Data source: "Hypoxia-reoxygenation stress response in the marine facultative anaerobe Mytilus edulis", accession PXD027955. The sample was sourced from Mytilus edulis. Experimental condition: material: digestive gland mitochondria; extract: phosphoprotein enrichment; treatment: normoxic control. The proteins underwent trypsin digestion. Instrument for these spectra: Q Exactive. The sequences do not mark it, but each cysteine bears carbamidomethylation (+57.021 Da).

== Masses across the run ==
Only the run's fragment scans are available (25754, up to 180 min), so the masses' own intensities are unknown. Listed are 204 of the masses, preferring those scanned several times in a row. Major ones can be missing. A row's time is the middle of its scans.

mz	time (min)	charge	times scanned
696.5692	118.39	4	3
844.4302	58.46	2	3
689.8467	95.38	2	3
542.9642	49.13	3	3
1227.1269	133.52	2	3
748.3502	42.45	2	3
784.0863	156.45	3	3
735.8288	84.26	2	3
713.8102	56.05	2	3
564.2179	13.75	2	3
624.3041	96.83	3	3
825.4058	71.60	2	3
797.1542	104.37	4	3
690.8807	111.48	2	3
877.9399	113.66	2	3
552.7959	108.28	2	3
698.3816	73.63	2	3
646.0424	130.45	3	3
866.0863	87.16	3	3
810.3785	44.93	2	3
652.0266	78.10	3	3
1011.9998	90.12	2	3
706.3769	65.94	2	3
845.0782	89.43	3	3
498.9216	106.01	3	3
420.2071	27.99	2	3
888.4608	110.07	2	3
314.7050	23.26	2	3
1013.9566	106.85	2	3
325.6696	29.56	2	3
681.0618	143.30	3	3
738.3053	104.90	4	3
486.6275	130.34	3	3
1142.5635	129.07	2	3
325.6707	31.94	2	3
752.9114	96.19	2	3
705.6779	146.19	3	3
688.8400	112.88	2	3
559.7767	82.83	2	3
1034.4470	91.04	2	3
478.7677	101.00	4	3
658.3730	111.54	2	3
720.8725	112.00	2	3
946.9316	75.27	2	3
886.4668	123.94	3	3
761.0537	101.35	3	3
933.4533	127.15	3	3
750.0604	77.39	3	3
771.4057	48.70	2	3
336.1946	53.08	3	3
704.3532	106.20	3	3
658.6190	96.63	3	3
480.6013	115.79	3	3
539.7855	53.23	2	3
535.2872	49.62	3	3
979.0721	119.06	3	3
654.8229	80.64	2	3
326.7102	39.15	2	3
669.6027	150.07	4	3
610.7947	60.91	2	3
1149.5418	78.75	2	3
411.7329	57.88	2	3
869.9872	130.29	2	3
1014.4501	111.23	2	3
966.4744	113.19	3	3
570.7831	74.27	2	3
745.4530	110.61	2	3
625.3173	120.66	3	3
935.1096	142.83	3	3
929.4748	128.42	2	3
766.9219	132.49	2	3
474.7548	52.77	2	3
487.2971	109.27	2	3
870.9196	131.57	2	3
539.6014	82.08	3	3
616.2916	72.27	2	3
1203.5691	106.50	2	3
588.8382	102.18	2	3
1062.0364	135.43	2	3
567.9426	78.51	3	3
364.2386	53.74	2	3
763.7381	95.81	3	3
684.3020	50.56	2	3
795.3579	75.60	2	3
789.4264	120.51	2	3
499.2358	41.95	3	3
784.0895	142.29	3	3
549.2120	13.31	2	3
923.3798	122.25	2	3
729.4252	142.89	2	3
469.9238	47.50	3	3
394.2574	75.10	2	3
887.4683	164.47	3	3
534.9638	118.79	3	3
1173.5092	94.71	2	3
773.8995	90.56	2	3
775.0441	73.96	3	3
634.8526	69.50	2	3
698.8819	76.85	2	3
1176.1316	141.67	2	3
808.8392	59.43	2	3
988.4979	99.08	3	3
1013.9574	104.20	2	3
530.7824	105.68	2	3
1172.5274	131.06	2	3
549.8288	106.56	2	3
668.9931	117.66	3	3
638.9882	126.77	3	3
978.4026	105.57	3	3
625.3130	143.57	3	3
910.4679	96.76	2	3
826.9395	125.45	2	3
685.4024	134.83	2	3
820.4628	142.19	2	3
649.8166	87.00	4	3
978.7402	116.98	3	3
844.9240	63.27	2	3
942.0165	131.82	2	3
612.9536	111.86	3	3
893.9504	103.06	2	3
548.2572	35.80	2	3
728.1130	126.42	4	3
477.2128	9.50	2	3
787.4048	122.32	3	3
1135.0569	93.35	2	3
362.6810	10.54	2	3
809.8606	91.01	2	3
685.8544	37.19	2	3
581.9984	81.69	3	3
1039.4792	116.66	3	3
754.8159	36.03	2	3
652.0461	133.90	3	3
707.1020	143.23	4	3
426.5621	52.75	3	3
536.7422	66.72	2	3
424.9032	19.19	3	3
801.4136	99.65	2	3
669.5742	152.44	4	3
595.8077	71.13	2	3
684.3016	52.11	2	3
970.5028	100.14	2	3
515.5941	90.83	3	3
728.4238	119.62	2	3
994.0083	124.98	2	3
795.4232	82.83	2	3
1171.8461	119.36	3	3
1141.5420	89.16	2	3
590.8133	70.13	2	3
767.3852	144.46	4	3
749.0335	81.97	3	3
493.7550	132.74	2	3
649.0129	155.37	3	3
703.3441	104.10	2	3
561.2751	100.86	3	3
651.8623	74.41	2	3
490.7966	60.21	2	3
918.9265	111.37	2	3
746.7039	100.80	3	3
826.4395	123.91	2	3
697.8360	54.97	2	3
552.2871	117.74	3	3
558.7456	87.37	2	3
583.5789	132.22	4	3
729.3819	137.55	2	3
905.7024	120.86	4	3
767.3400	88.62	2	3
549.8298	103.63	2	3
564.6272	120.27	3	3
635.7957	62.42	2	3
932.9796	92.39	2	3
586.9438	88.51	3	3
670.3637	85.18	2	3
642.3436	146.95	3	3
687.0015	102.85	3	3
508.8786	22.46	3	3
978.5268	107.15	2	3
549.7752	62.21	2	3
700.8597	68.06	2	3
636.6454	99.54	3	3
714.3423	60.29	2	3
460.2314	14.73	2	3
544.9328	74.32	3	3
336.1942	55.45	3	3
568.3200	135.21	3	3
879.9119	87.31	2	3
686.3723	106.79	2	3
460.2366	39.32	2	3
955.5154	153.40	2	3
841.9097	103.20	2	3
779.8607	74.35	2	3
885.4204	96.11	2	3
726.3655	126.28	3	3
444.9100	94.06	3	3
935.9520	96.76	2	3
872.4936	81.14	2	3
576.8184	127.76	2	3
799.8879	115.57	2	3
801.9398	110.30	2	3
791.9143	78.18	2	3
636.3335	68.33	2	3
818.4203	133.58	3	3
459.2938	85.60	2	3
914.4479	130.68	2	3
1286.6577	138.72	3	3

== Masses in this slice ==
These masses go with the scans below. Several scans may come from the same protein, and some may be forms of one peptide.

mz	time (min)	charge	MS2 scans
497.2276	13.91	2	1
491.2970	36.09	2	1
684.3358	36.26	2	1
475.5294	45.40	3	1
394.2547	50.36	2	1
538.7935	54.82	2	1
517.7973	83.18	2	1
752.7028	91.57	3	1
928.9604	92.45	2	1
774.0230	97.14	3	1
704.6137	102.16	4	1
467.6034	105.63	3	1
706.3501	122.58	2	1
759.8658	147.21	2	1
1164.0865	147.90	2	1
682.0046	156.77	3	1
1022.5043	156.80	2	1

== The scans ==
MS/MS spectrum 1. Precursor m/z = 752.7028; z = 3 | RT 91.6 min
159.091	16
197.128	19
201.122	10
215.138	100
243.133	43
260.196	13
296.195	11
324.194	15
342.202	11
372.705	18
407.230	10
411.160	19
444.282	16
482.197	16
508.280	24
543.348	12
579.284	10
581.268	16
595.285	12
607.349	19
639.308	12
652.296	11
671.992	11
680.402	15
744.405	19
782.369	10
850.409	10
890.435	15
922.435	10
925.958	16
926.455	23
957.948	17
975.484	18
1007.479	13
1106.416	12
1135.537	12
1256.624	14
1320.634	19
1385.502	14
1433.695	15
Best hit: EIVAGSHELGQDFEHVTM(ox)LK
Conf.: 0.99
Source protein: Spectrin beta chain (MEDL_33066, A0A8S3SLQ4)
Labelled peaks:
m/z 260.196: y2+
m/z 407.230: y3+
m/z 508.280: y4+
m/z 607.349: y5+
m/z 744.405: y6+
m/z 372.705: y6++
m/z 1135.537: y9+
m/z 1320.634: y11+
m/z 1433.695: y12+
m/z 850.409: y14++
m/z 922.435: y16++
m/z 957.948: y17++
m/z 1007.479: y18++
m/z 671.992: y18+++
m/z 243.133: b2+
m/z 342.202: b3+
m/z 444.282: y4-CH4SO+
m/z 543.348: y5-CH4SO+
m/z 680.402: y6-CH4SO+
m/z 1256.624: y11-CH4SO+
m/z 652.296: y11-NH3++
m/z 890.435: y16-CH4SO++
m/z 925.958: y17-CH4SO++
m/z 324.194: b3-H2O+
m/z 975.484: b10-H2O+
m/z 215.138: a2+
m/z 201.122: internal-VT
m/z 411.160: internal-GSHE
m/z 926.455: y17-CH4SO++ iso1

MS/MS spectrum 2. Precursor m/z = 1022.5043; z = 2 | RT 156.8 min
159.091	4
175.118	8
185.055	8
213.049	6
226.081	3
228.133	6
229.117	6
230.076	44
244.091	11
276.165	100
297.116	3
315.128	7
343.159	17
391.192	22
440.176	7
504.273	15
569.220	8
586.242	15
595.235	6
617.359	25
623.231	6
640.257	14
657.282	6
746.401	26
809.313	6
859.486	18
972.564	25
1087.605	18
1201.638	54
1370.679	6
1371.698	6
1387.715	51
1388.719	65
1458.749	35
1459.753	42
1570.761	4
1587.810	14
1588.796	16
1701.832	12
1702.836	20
Best hit: DNLNEAWNDLLELIDTR
Conf.: 0.99
Source protein: Spectrin beta chain (MEDL_33066, A0A8S3SLQ4)
Labelled peaks:
m/z 175.118: y1+
m/z 276.165: y2+
m/z 391.192: y3+
m/z 504.273: y4+
m/z 617.359: y5+
m/z 746.401: y6+
m/z 859.486: y7+
m/z 972.564: y8+
m/z 1087.605: y9+
m/z 1201.638: y10+
m/z 1387.715: y11+
m/z 1458.749: y12+
m/z 1587.810: y13+
m/z 1701.832: y14+
m/z 230.076: b2+
m/z 343.159: b3+
m/z 586.242: b5+
m/z 657.282: b6+
m/z 1370.679: y11-NH3+
m/z 1570.761: y13-NH3+
m/z 213.049: b2-NH3+
m/z 440.176: b4-NH3+
m/z 569.220: b5-NH3+
m/z 640.257: b6-NH3+
m/z 226.081: internal-NE-H2O
m/z 228.133: internal-NL
m/z 229.117: internal-DL
m/z 244.091: internal-NE
m/z 297.116: internal-NEA-H2O
m/z 315.128: internal-NEA
m/z 159.091: imm W
m/z 1388.719: y11+ iso1
m/z 1459.753: y12+ iso1
m/z 1702.836: y14+ iso1

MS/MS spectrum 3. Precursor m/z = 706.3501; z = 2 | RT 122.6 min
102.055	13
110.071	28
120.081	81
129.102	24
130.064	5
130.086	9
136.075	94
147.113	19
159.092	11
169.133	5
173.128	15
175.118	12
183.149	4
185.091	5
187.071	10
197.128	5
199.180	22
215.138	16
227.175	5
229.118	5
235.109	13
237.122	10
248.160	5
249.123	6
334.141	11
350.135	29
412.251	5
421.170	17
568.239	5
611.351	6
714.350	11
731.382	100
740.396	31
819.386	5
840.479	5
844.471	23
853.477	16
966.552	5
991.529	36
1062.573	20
Best hit: DAYAFIPFSAGPR
Conf.: 0.99
Source protein: CYP4B1 (MEDL_45659, A0A8S3TVS7)
Labelled peaks:
m/z 175.118: y1+
m/z 731.382: y7+
m/z 844.471: y8+
m/z 991.529: y9+
m/z 1062.573: y10+
m/z 187.071: b2+
m/z 350.135: b3+
m/z 421.170: b4+
m/z 568.239: b5+
m/z 714.350: y7-NH3+
m/z 235.109: internal-AY
m/z 120.081: imm F
m/z 136.075: imm Y

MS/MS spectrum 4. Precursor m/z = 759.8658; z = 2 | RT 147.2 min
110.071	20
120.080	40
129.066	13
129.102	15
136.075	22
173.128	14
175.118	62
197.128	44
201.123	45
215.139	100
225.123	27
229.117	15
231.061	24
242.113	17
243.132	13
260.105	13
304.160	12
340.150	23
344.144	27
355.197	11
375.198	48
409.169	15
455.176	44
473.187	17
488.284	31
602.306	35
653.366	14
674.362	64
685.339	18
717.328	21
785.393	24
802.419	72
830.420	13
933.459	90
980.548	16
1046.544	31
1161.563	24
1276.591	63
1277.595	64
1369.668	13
Best hit: EIDDLMQWIAER
Conf.: 0.99
Source protein: Spectrin beta chain (MEDL_33066, A0A8S3SLQ4)
Labelled peaks:
m/z 175.118: y1+
m/z 304.160: y2+
m/z 375.198: y3+
m/z 488.284: y4+
m/z 674.362: y5+
m/z 802.419: y6+
m/z 933.459: y7+
m/z 1046.544: y8+
m/z 1161.563: y9+
m/z 1276.591: y10+
m/z 243.132: b2+
m/z 473.187: b4+
m/z 785.393: y6-NH3+
m/z 225.123: b2-H2O+
m/z 340.150: b3-H2O+
m/z 455.176: b4-H2O+
m/z 215.139: a2+
m/z 201.123: internal-ID-CO
m/z 229.117: internal-ID
m/z 231.061: internal-DD
m/z 260.105: internal-MQ
m/z 344.144: internal-IDD
m/z 1277.595: y10+ iso1

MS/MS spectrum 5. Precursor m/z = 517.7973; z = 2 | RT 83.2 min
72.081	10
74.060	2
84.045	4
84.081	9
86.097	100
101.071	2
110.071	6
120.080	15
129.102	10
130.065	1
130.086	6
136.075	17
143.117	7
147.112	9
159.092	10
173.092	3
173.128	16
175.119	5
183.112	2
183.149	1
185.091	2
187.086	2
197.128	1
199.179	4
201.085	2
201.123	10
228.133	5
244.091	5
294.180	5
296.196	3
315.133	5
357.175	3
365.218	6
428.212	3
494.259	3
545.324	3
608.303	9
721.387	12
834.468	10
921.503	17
Best hit: ISIINEAFK
Conf.: 0.99
Source protein: Crustacean calcium-binding protein 23,Calcyphosin,Calcyphosin-like protein (MEDL_16816, A0A8S3RAP9)
Labelled peaks:
m/z 147.112: y1+
m/z 294.180: y2+
m/z 365.218: y3+
m/z 494.259: y4+
m/z 608.303: y5+
m/z 721.387: y6+
m/z 834.468: y7+
m/z 921.503: y8+
m/z 201.123: b2+
m/z 129.102: y1-H2O+
m/z 130.086: y1-NH3+
m/z 183.112: b2-H2O+
m/z 296.196: b3-H2O+
m/z 173.128: a2+
m/z 173.092: internal-EA-CO
m/z 201.085: internal-EA
m/z 228.133: internal-IN
m/z 244.091: internal-NE
m/z 357.175: internal-INE
m/z 428.212: internal-INEA
m/z 84.045: imm E-H2O
m/z 84.081: imm K-NH3
m/z 86.097: imm L/I
m/z 120.080: imm F

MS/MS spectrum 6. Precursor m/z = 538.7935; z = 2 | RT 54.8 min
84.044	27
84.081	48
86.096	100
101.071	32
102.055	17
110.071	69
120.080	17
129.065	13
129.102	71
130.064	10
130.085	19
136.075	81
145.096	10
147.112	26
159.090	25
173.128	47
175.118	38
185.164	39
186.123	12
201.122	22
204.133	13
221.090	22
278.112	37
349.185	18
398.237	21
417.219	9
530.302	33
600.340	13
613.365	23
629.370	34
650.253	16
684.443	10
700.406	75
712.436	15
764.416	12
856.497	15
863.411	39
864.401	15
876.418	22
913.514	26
Best hit: YGGVAVLQNR
Conf.: 0.99
Source protein: AIFM1 (MEDL_23187, A0A8S3RK85)
Labelled peaks:
m/z 175.118: y1+
m/z 417.219: y3+
m/z 530.302: y4+
m/z 629.370: y5+
m/z 700.406: y6+
m/z 856.497: y8+
m/z 913.514: y9+
m/z 221.090: b2+
m/z 278.112: b3+
m/z 84.044: imm Q-NH3
m/z 86.096: imm L/I
m/z 101.071: imm Q
m/z 136.075: imm Y

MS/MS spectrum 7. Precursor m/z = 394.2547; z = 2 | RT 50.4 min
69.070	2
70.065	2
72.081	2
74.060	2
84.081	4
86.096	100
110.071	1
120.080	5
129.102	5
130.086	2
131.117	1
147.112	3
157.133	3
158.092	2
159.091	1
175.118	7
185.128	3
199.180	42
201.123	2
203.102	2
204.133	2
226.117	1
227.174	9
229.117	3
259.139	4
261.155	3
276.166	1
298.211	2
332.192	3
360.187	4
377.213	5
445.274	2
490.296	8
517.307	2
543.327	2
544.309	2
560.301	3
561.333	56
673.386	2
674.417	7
Best hit: LIALTTR
Conf.: 0.99
Source protein: Spectrin beta chain (MEDL_33066, A0A8S3SLQ4)
Labelled peaks:
m/z 175.118: y1+
m/z 276.166: y2+
m/z 377.213: y3+
m/z 490.296: y4+
m/z 561.333: y5+
m/z 674.417: y6+
m/z 227.174: b2+
m/z 298.211: b3+
m/z 158.092: y1-NH3+
m/z 259.139: y2-NH3+
m/z 360.187: y3-NH3+
m/z 543.327: y5-H2O+
m/z 544.309: y5-NH3+
m/z 199.180: a2+
m/z 157.133: internal-IA-CO
m/z 185.128: internal-IA
m/z 203.102: internal-TT
m/z 74.060: imm T
m/z 86.096: imm L/I

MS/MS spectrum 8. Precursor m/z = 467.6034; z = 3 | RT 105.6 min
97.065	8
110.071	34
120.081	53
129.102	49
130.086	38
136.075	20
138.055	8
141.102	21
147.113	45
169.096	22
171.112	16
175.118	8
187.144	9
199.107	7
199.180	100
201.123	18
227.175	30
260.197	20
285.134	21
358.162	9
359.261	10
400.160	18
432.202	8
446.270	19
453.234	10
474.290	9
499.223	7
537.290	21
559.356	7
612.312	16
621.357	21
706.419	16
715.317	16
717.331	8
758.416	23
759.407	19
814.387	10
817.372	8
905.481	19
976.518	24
Best hit: LLTPAFHFDVLK
Conf.: 0.99
Source protein: CYP4B1 (MEDL_45659, A0A8S3TVS7)
Labelled peaks:
m/z 147.113: y1+
m/z 260.197: y2+
m/z 359.261: y3+
m/z 474.290: y4+
m/z 621.357: y5+
m/z 758.416: y6+
m/z 905.481: y7+
m/z 976.518: y8+
m/z 537.290: y9++
m/z 227.175: b2+
m/z 129.102: y1-H2O+
m/z 130.086: y1-NH3+
m/z 199.180: a2+
m/z 141.102: internal-PA-CO
m/z 169.096: internal-PA
m/z 171.112: internal-TP-CO
m/z 199.107: internal-TP
m/z 285.134: internal-FH
m/z 400.160: internal-HFD
m/z 432.202: internal-FHF
m/z 715.317: internal-PAFHFD
m/z 110.071: imm H
m/z 120.081: imm F

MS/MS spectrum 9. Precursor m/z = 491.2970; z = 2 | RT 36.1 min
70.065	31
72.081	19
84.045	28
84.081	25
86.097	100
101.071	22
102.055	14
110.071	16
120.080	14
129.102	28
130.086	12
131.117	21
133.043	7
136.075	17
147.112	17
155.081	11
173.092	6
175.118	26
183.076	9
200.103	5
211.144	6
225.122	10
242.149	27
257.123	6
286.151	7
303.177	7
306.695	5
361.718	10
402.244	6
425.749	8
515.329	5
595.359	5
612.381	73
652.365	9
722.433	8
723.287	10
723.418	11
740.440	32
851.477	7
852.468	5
Best hit: IQQPLVQR
Conf.: 0.99
Source protein: Spectrin beta chain (MEDL_33066, A0A8S3SLQ4)
Labelled peaks:
m/z 175.118: y1+
m/z 303.177: y2+
m/z 402.244: y3+
m/z 515.329: y4+
m/z 612.381: y5+
m/z 306.695: y5++
m/z 740.440: y6+
m/z 242.149: b2+
m/z 286.151: y2-NH3+
m/z 595.359: y5-NH3+
m/z 723.418: y6-NH3+
m/z 851.477: y7-NH3+
m/z 225.122: b2-NH3+
m/z 211.144: internal-PL
m/z 257.123: internal-QQ
m/z 70.065: imm P
m/z 72.081: imm V
m/z 84.045: imm Q-NH3
m/z 86.097: imm L/I
m/z 101.071: imm Q

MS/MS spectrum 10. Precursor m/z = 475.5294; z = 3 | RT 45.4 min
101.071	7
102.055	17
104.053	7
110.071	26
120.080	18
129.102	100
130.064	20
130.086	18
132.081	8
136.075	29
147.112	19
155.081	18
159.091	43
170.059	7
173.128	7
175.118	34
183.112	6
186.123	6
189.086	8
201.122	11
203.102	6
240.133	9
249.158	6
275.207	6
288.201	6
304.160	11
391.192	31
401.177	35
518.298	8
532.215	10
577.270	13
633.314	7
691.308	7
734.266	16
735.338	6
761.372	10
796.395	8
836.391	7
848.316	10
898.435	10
Best hit: REDMSDNWSER
Conf.: 0.90
Source protein: Spectrin beta chain (MEDL_33066, A0A8S3SLQ4)
Labelled peaks:
m/z 175.118: y1+
m/z 304.160: y2+
m/z 391.192: y3+
m/z 577.270: y4+
m/z 691.308: y5+
m/z 401.177: b3+
m/z 532.215: b4+
m/z 848.316: b7+
m/z 102.055: imm E
m/z 104.053: imm M
m/z 159.091: imm W

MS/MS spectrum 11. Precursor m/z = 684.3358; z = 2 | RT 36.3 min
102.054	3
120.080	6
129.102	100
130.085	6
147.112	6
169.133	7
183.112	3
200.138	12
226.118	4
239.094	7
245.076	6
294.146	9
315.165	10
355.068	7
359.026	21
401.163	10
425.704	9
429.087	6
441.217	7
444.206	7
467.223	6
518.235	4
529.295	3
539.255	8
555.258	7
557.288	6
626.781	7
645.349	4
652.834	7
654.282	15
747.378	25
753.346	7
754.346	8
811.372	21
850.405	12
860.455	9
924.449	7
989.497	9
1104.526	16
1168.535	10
Best hit: AKDEIGAQNFM(ox)K
Conf.: 0.99
Source protein: Spectrin beta chain (MEDL_33066, A0A8S3SLQ4)
Labelled peaks:
m/z 147.112: y1+
m/z 294.146: y2+
m/z 441.217: y3+
m/z 555.258: y4+
m/z 754.346: y6+
m/z 811.372: y7+
m/z 924.449: y8+
m/z 1168.535: y10+
m/z 200.138: b2+
m/z 315.165: b3+
m/z 444.206: b4+
m/z 557.288: b5+
m/z 129.102: y1-H2O+
m/z 130.085: y1-NH3+
m/z 747.378: y7-CH4SO+
m/z 860.455: y8-CH4SO+
m/z 989.497: y9-CH4SO+
m/z 1104.526: y10-CH4SO+
m/z 183.112: b2-NH3+
m/z 529.295: a5+
m/z 102.054: imm E
m/z 120.080: imm F

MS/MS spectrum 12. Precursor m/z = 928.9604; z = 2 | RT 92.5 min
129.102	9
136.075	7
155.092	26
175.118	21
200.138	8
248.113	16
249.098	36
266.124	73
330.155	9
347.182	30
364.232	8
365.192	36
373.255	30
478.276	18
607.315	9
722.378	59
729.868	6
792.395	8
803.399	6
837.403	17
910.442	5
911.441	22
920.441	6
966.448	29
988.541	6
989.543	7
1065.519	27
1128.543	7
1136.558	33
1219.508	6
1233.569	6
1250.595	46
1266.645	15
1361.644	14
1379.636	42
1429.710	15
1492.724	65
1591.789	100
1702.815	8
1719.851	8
Best hit: HQVLENAVEDYADVVR
Conf.: 0.99
Source protein: Spectrin beta chain (MEDL_33066, A0A8S3SLQ4)
Labelled peaks:
m/z 175.118: y1+
m/z 373.255: y3+
m/z 722.378: y6+
m/z 837.403: y7+
m/z 966.448: y8+
m/z 1065.519: y9+
m/z 1136.558: y10+
m/z 1250.595: y11+
m/z 1379.636: y12+
m/z 1492.724: y13+
m/z 1591.789: y14+
m/z 1719.851: y15+
m/z 266.124: b2+
m/z 365.192: b3+
m/z 478.276: b4+
m/z 607.315: b5+
m/z 792.395: b7+
m/z 1233.569: y11-NH3+
m/z 1702.815: y15-NH3+
m/z 248.113: b2-H2O+
m/z 249.098: b2-NH3+
m/z 347.182: b3-H2O+
m/z 920.441: prec-NH3++
m/z 136.075: imm Y

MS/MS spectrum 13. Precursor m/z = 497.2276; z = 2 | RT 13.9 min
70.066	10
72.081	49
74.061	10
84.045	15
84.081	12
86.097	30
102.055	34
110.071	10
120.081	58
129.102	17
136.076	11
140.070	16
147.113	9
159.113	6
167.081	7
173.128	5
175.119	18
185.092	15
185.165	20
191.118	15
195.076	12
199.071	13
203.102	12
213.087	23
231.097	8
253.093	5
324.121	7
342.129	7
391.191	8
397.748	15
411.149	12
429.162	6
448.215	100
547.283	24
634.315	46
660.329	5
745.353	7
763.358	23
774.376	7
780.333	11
Best hit: ETESVGSER
Conf.: 0.99
Source protein: Spectrin beta chain (MEDL_33066, A0A8S3SLQ4)
Labelled peaks:
m/z 175.119: y1+
m/z 391.191: y3+
m/z 448.215: y4+
m/z 547.283: y5+
m/z 634.315: y6+
m/z 763.358: y7+
m/z 231.097: b2+
m/z 745.353: y7-H2O+
m/z 213.087: b2-H2O+
m/z 342.129: b3-H2O+
m/z 429.162: b4-H2O+
m/z 102.055: a1+
m/z 203.102: a2+
m/z 72.081: imm V
m/z 74.061: imm T
m/z 84.045: imm E-H2O

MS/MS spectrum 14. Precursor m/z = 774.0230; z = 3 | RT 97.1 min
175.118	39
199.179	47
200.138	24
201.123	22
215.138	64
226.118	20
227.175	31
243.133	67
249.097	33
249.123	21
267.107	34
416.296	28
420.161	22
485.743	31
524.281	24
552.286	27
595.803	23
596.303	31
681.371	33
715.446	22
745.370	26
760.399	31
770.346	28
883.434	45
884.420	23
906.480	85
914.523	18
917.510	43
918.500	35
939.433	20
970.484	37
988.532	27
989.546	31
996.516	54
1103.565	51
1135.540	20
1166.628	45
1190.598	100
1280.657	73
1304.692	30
Best hit: EFGDKITEGQEDPQYM(ox)FLR picked at isotope +1
Conf.: 0.55
Source protein: Spectrin beta chain (MEDL_33066, A0A8S3SLQ4), if the peptide is right
Labelled peaks:
m/z 175.118: y1+
m/z 745.370: y5+
m/z 970.484: y7+
m/z 485.743: y7++
m/z 681.371: y5-CH4SO+
m/z 906.480: y7-CH4SO+
m/z 249.123: a2+

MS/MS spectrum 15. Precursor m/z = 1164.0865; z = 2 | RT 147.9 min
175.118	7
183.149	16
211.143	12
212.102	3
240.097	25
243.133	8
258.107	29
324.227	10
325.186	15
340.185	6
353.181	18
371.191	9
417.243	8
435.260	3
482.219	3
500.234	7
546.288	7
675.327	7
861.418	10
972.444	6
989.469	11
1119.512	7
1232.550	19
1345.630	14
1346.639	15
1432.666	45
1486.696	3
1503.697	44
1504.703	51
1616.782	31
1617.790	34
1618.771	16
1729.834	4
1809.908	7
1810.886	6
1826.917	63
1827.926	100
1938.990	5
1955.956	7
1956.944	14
Best hit: EQIEPILASLNEQWEELER picked at isotope +1
Conf.: 0.99
Source protein: Spectrin beta chain (MEDL_33066, A0A8S3SLQ4)
Labelled peaks:
m/z 175.118: y1+
m/z 417.243: y3+
m/z 546.288: y4+
m/z 675.327: y5+
m/z 989.469: y7+
m/z 1232.550: y9+
m/z 1345.630: y10+
m/z 1432.666: y11+
m/z 1503.697: y12+
m/z 1616.782: y13+
m/z 1826.917: y15+
m/z 1955.956: y16+
m/z 258.107: b2+
m/z 371.191: b3+
m/z 500.234: b4+
m/z 972.444: y7-NH3+
m/z 1809.908: y15-NH3+
m/z 240.097: b2-H2O+
m/z 353.181: b3-H2O+
m/z 482.219: b4-H2O+
m/z 183.149: internal-PI-CO
m/z 211.143: internal-PI
m/z 243.133: internal-IE
m/z 324.227: internal-PIL
m/z 340.185: internal-IEP
m/z 1346.639: y10+ iso1
m/z 1504.703: y12+ iso1
m/z 1617.790: y13+ iso1
m/z 1827.926: y15+ iso1
m/z 1956.944: y16+ iso1

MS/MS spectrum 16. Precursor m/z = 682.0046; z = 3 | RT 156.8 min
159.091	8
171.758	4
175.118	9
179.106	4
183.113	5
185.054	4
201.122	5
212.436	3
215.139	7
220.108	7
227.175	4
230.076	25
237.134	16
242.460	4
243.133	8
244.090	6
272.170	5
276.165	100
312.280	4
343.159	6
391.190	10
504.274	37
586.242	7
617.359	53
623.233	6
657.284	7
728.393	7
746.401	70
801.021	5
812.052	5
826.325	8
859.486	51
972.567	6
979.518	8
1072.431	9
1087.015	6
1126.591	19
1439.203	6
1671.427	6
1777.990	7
The same neutral mass as scan 2, at another charge and at about the same time. Recurring here: that scan's y1+, y2+, y3+, y4+, y5+, y6+, y7+ and y8+.
Best hit: DNLNEAWNDLLELIDTR
Conf.: 0.99
Source protein: Spectrin beta chain (MEDL_33066, A0A8S3SLQ4)
Labelled peaks:
m/z 175.118: y1+
m/z 276.165: y2+
m/z 391.190: y3+
m/z 504.274: y4+
m/z 617.359: y5+
m/z 746.401: y6+
m/z 859.486: y7+
m/z 972.567: y8+
m/z 230.076: b2+
m/z 343.159: b3+
m/z 586.242: b5+
m/z 657.284: b6+
m/z 1072.431: b9+
m/z 728.393: y6-H2O+
m/z 826.325: b7-NH3+
m/z 215.139: internal-LE-CO
m/z 227.175: internal-LL
m/z 243.133: internal-LE
m/z 244.090: internal-NE
m/z 159.091: imm W

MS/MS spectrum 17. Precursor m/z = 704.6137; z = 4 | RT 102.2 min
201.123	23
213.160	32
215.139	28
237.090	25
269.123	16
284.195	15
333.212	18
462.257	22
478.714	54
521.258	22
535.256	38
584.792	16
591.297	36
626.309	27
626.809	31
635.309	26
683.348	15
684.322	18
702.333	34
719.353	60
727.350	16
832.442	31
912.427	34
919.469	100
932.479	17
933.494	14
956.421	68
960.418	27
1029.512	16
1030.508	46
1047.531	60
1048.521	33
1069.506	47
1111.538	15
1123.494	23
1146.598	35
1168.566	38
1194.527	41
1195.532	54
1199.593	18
Best hit: KHANFENDLVTLGTQVQSIQEESVK picked at isotope +1
Conf.: 0.98
Source protein: Spectrin beta chain (MEDL_33066, A0A8S3SLQ4)
Labelled peaks:
m/z 333.212: y3+
m/z 462.257: y4+
m/z 591.297: y5+
m/z 719.353: y6+
m/z 832.442: y7+
m/z 919.469: y8+
m/z 1047.531: y9+
m/z 1146.598: y10+
m/z 727.350: b6+
m/z 956.421: b8+
m/z 478.714: b8++
m/z 1069.506: b9+
m/z 535.256: b9++
m/z 1168.566: b10+
m/z 584.792: b10++
m/z 635.309: b11++
m/z 702.333: y6-NH3+
m/z 1029.512: y9-H2O+
m/z 1030.508: y9-NH3+
m/z 626.309: b11-H2O++
m/z 626.809: b11-NH3++
m/z 683.348: b12-NH3++
m/z 201.123: internal-VT
m/z 213.160: internal-LV
m/z 215.139: internal-TL

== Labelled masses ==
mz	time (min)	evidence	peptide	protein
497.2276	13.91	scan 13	ETESVGSER	Spectrin beta chain (A0A8S3SLQ4)
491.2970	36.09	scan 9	IQQPLVQR	Spectrin beta chain (A0A8S3SLQ4)
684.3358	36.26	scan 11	AKDEIGAQNFM(ox)K	Spectrin beta chain (A0A8S3SLQ4)
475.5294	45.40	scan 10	REDMSDNWSER	Spectrin beta chain (A0A8S3SLQ4)
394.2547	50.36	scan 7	LIALTTR	Spectrin beta chain (A0A8S3SLQ4)
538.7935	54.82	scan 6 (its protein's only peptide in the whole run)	YGGVAVLQNR	AIFM1 (A0A8S3RK85) (rests on one peptide)
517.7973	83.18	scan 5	ISIINEAFK	Crustacean calcium-binding protein 23,Calcyphosin,Calcyphosin-like protein (A0A8S3RAP9)
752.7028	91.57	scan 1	EIVAGSHELGQDFEHVTM(ox)LK	Spectrin beta chain (A0A8S3SLQ4)
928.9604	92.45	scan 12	HQVLENAVEDYADVVR	Spectrin beta chain (A0A8S3SLQ4)
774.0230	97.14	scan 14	EFGDKITEGQEDPQYM(ox)FLR picked at isotope +1 (uncertain)	Spectrin beta chain (A0A8S3SLQ4), if the peptide is right
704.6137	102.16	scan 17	KHANFENDLVTLGTQVQSIQEESVK picked at isotope +1	Spectrin beta chain (A0A8S3SLQ4)
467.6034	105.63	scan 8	LLTPAFHFDVLK	CYP4B1 (A0A8S3TVS7)
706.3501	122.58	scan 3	DAYAFIPFSAGPR	CYP4B1 (A0A8S3TVS7)
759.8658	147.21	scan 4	EIDDLMQWIAER	Spectrin beta chain (A0A8S3SLQ4)
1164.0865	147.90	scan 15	EQIEPILASLNEQWEELER picked at isotope +1	Spectrin beta chain (A0A8S3SLQ4)
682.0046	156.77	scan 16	DNLNEAWNDLLELIDTR	Spectrin beta chain (A0A8S3SLQ4)
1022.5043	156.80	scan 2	DNLNEAWNDLLELIDTR	Spectrin beta chain (A0A8S3SLQ4)

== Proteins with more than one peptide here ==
- Scans 1, 2, 4, 7, 9, 10, 11, 12, 13, 15, 16 and 17: 11 peptides of Spectrin beta chain (MEDL_33066, A0A8S3SLQ4). These scans cover residues 1259-1277, 1381-1388, 1531-1542, 1544-1559, 1616-1647, 1656-1664, 1691-1707, 1755-1779 and 1902-1919 of its 2323 residues. Scan 14 may belong here too.
- Scans 3 and 8: 2 peptides of CYP4B1 (MEDL_45659, A0A8S3TVS7). These scans cover residues 143-154 and 475-487 of its 541 residues.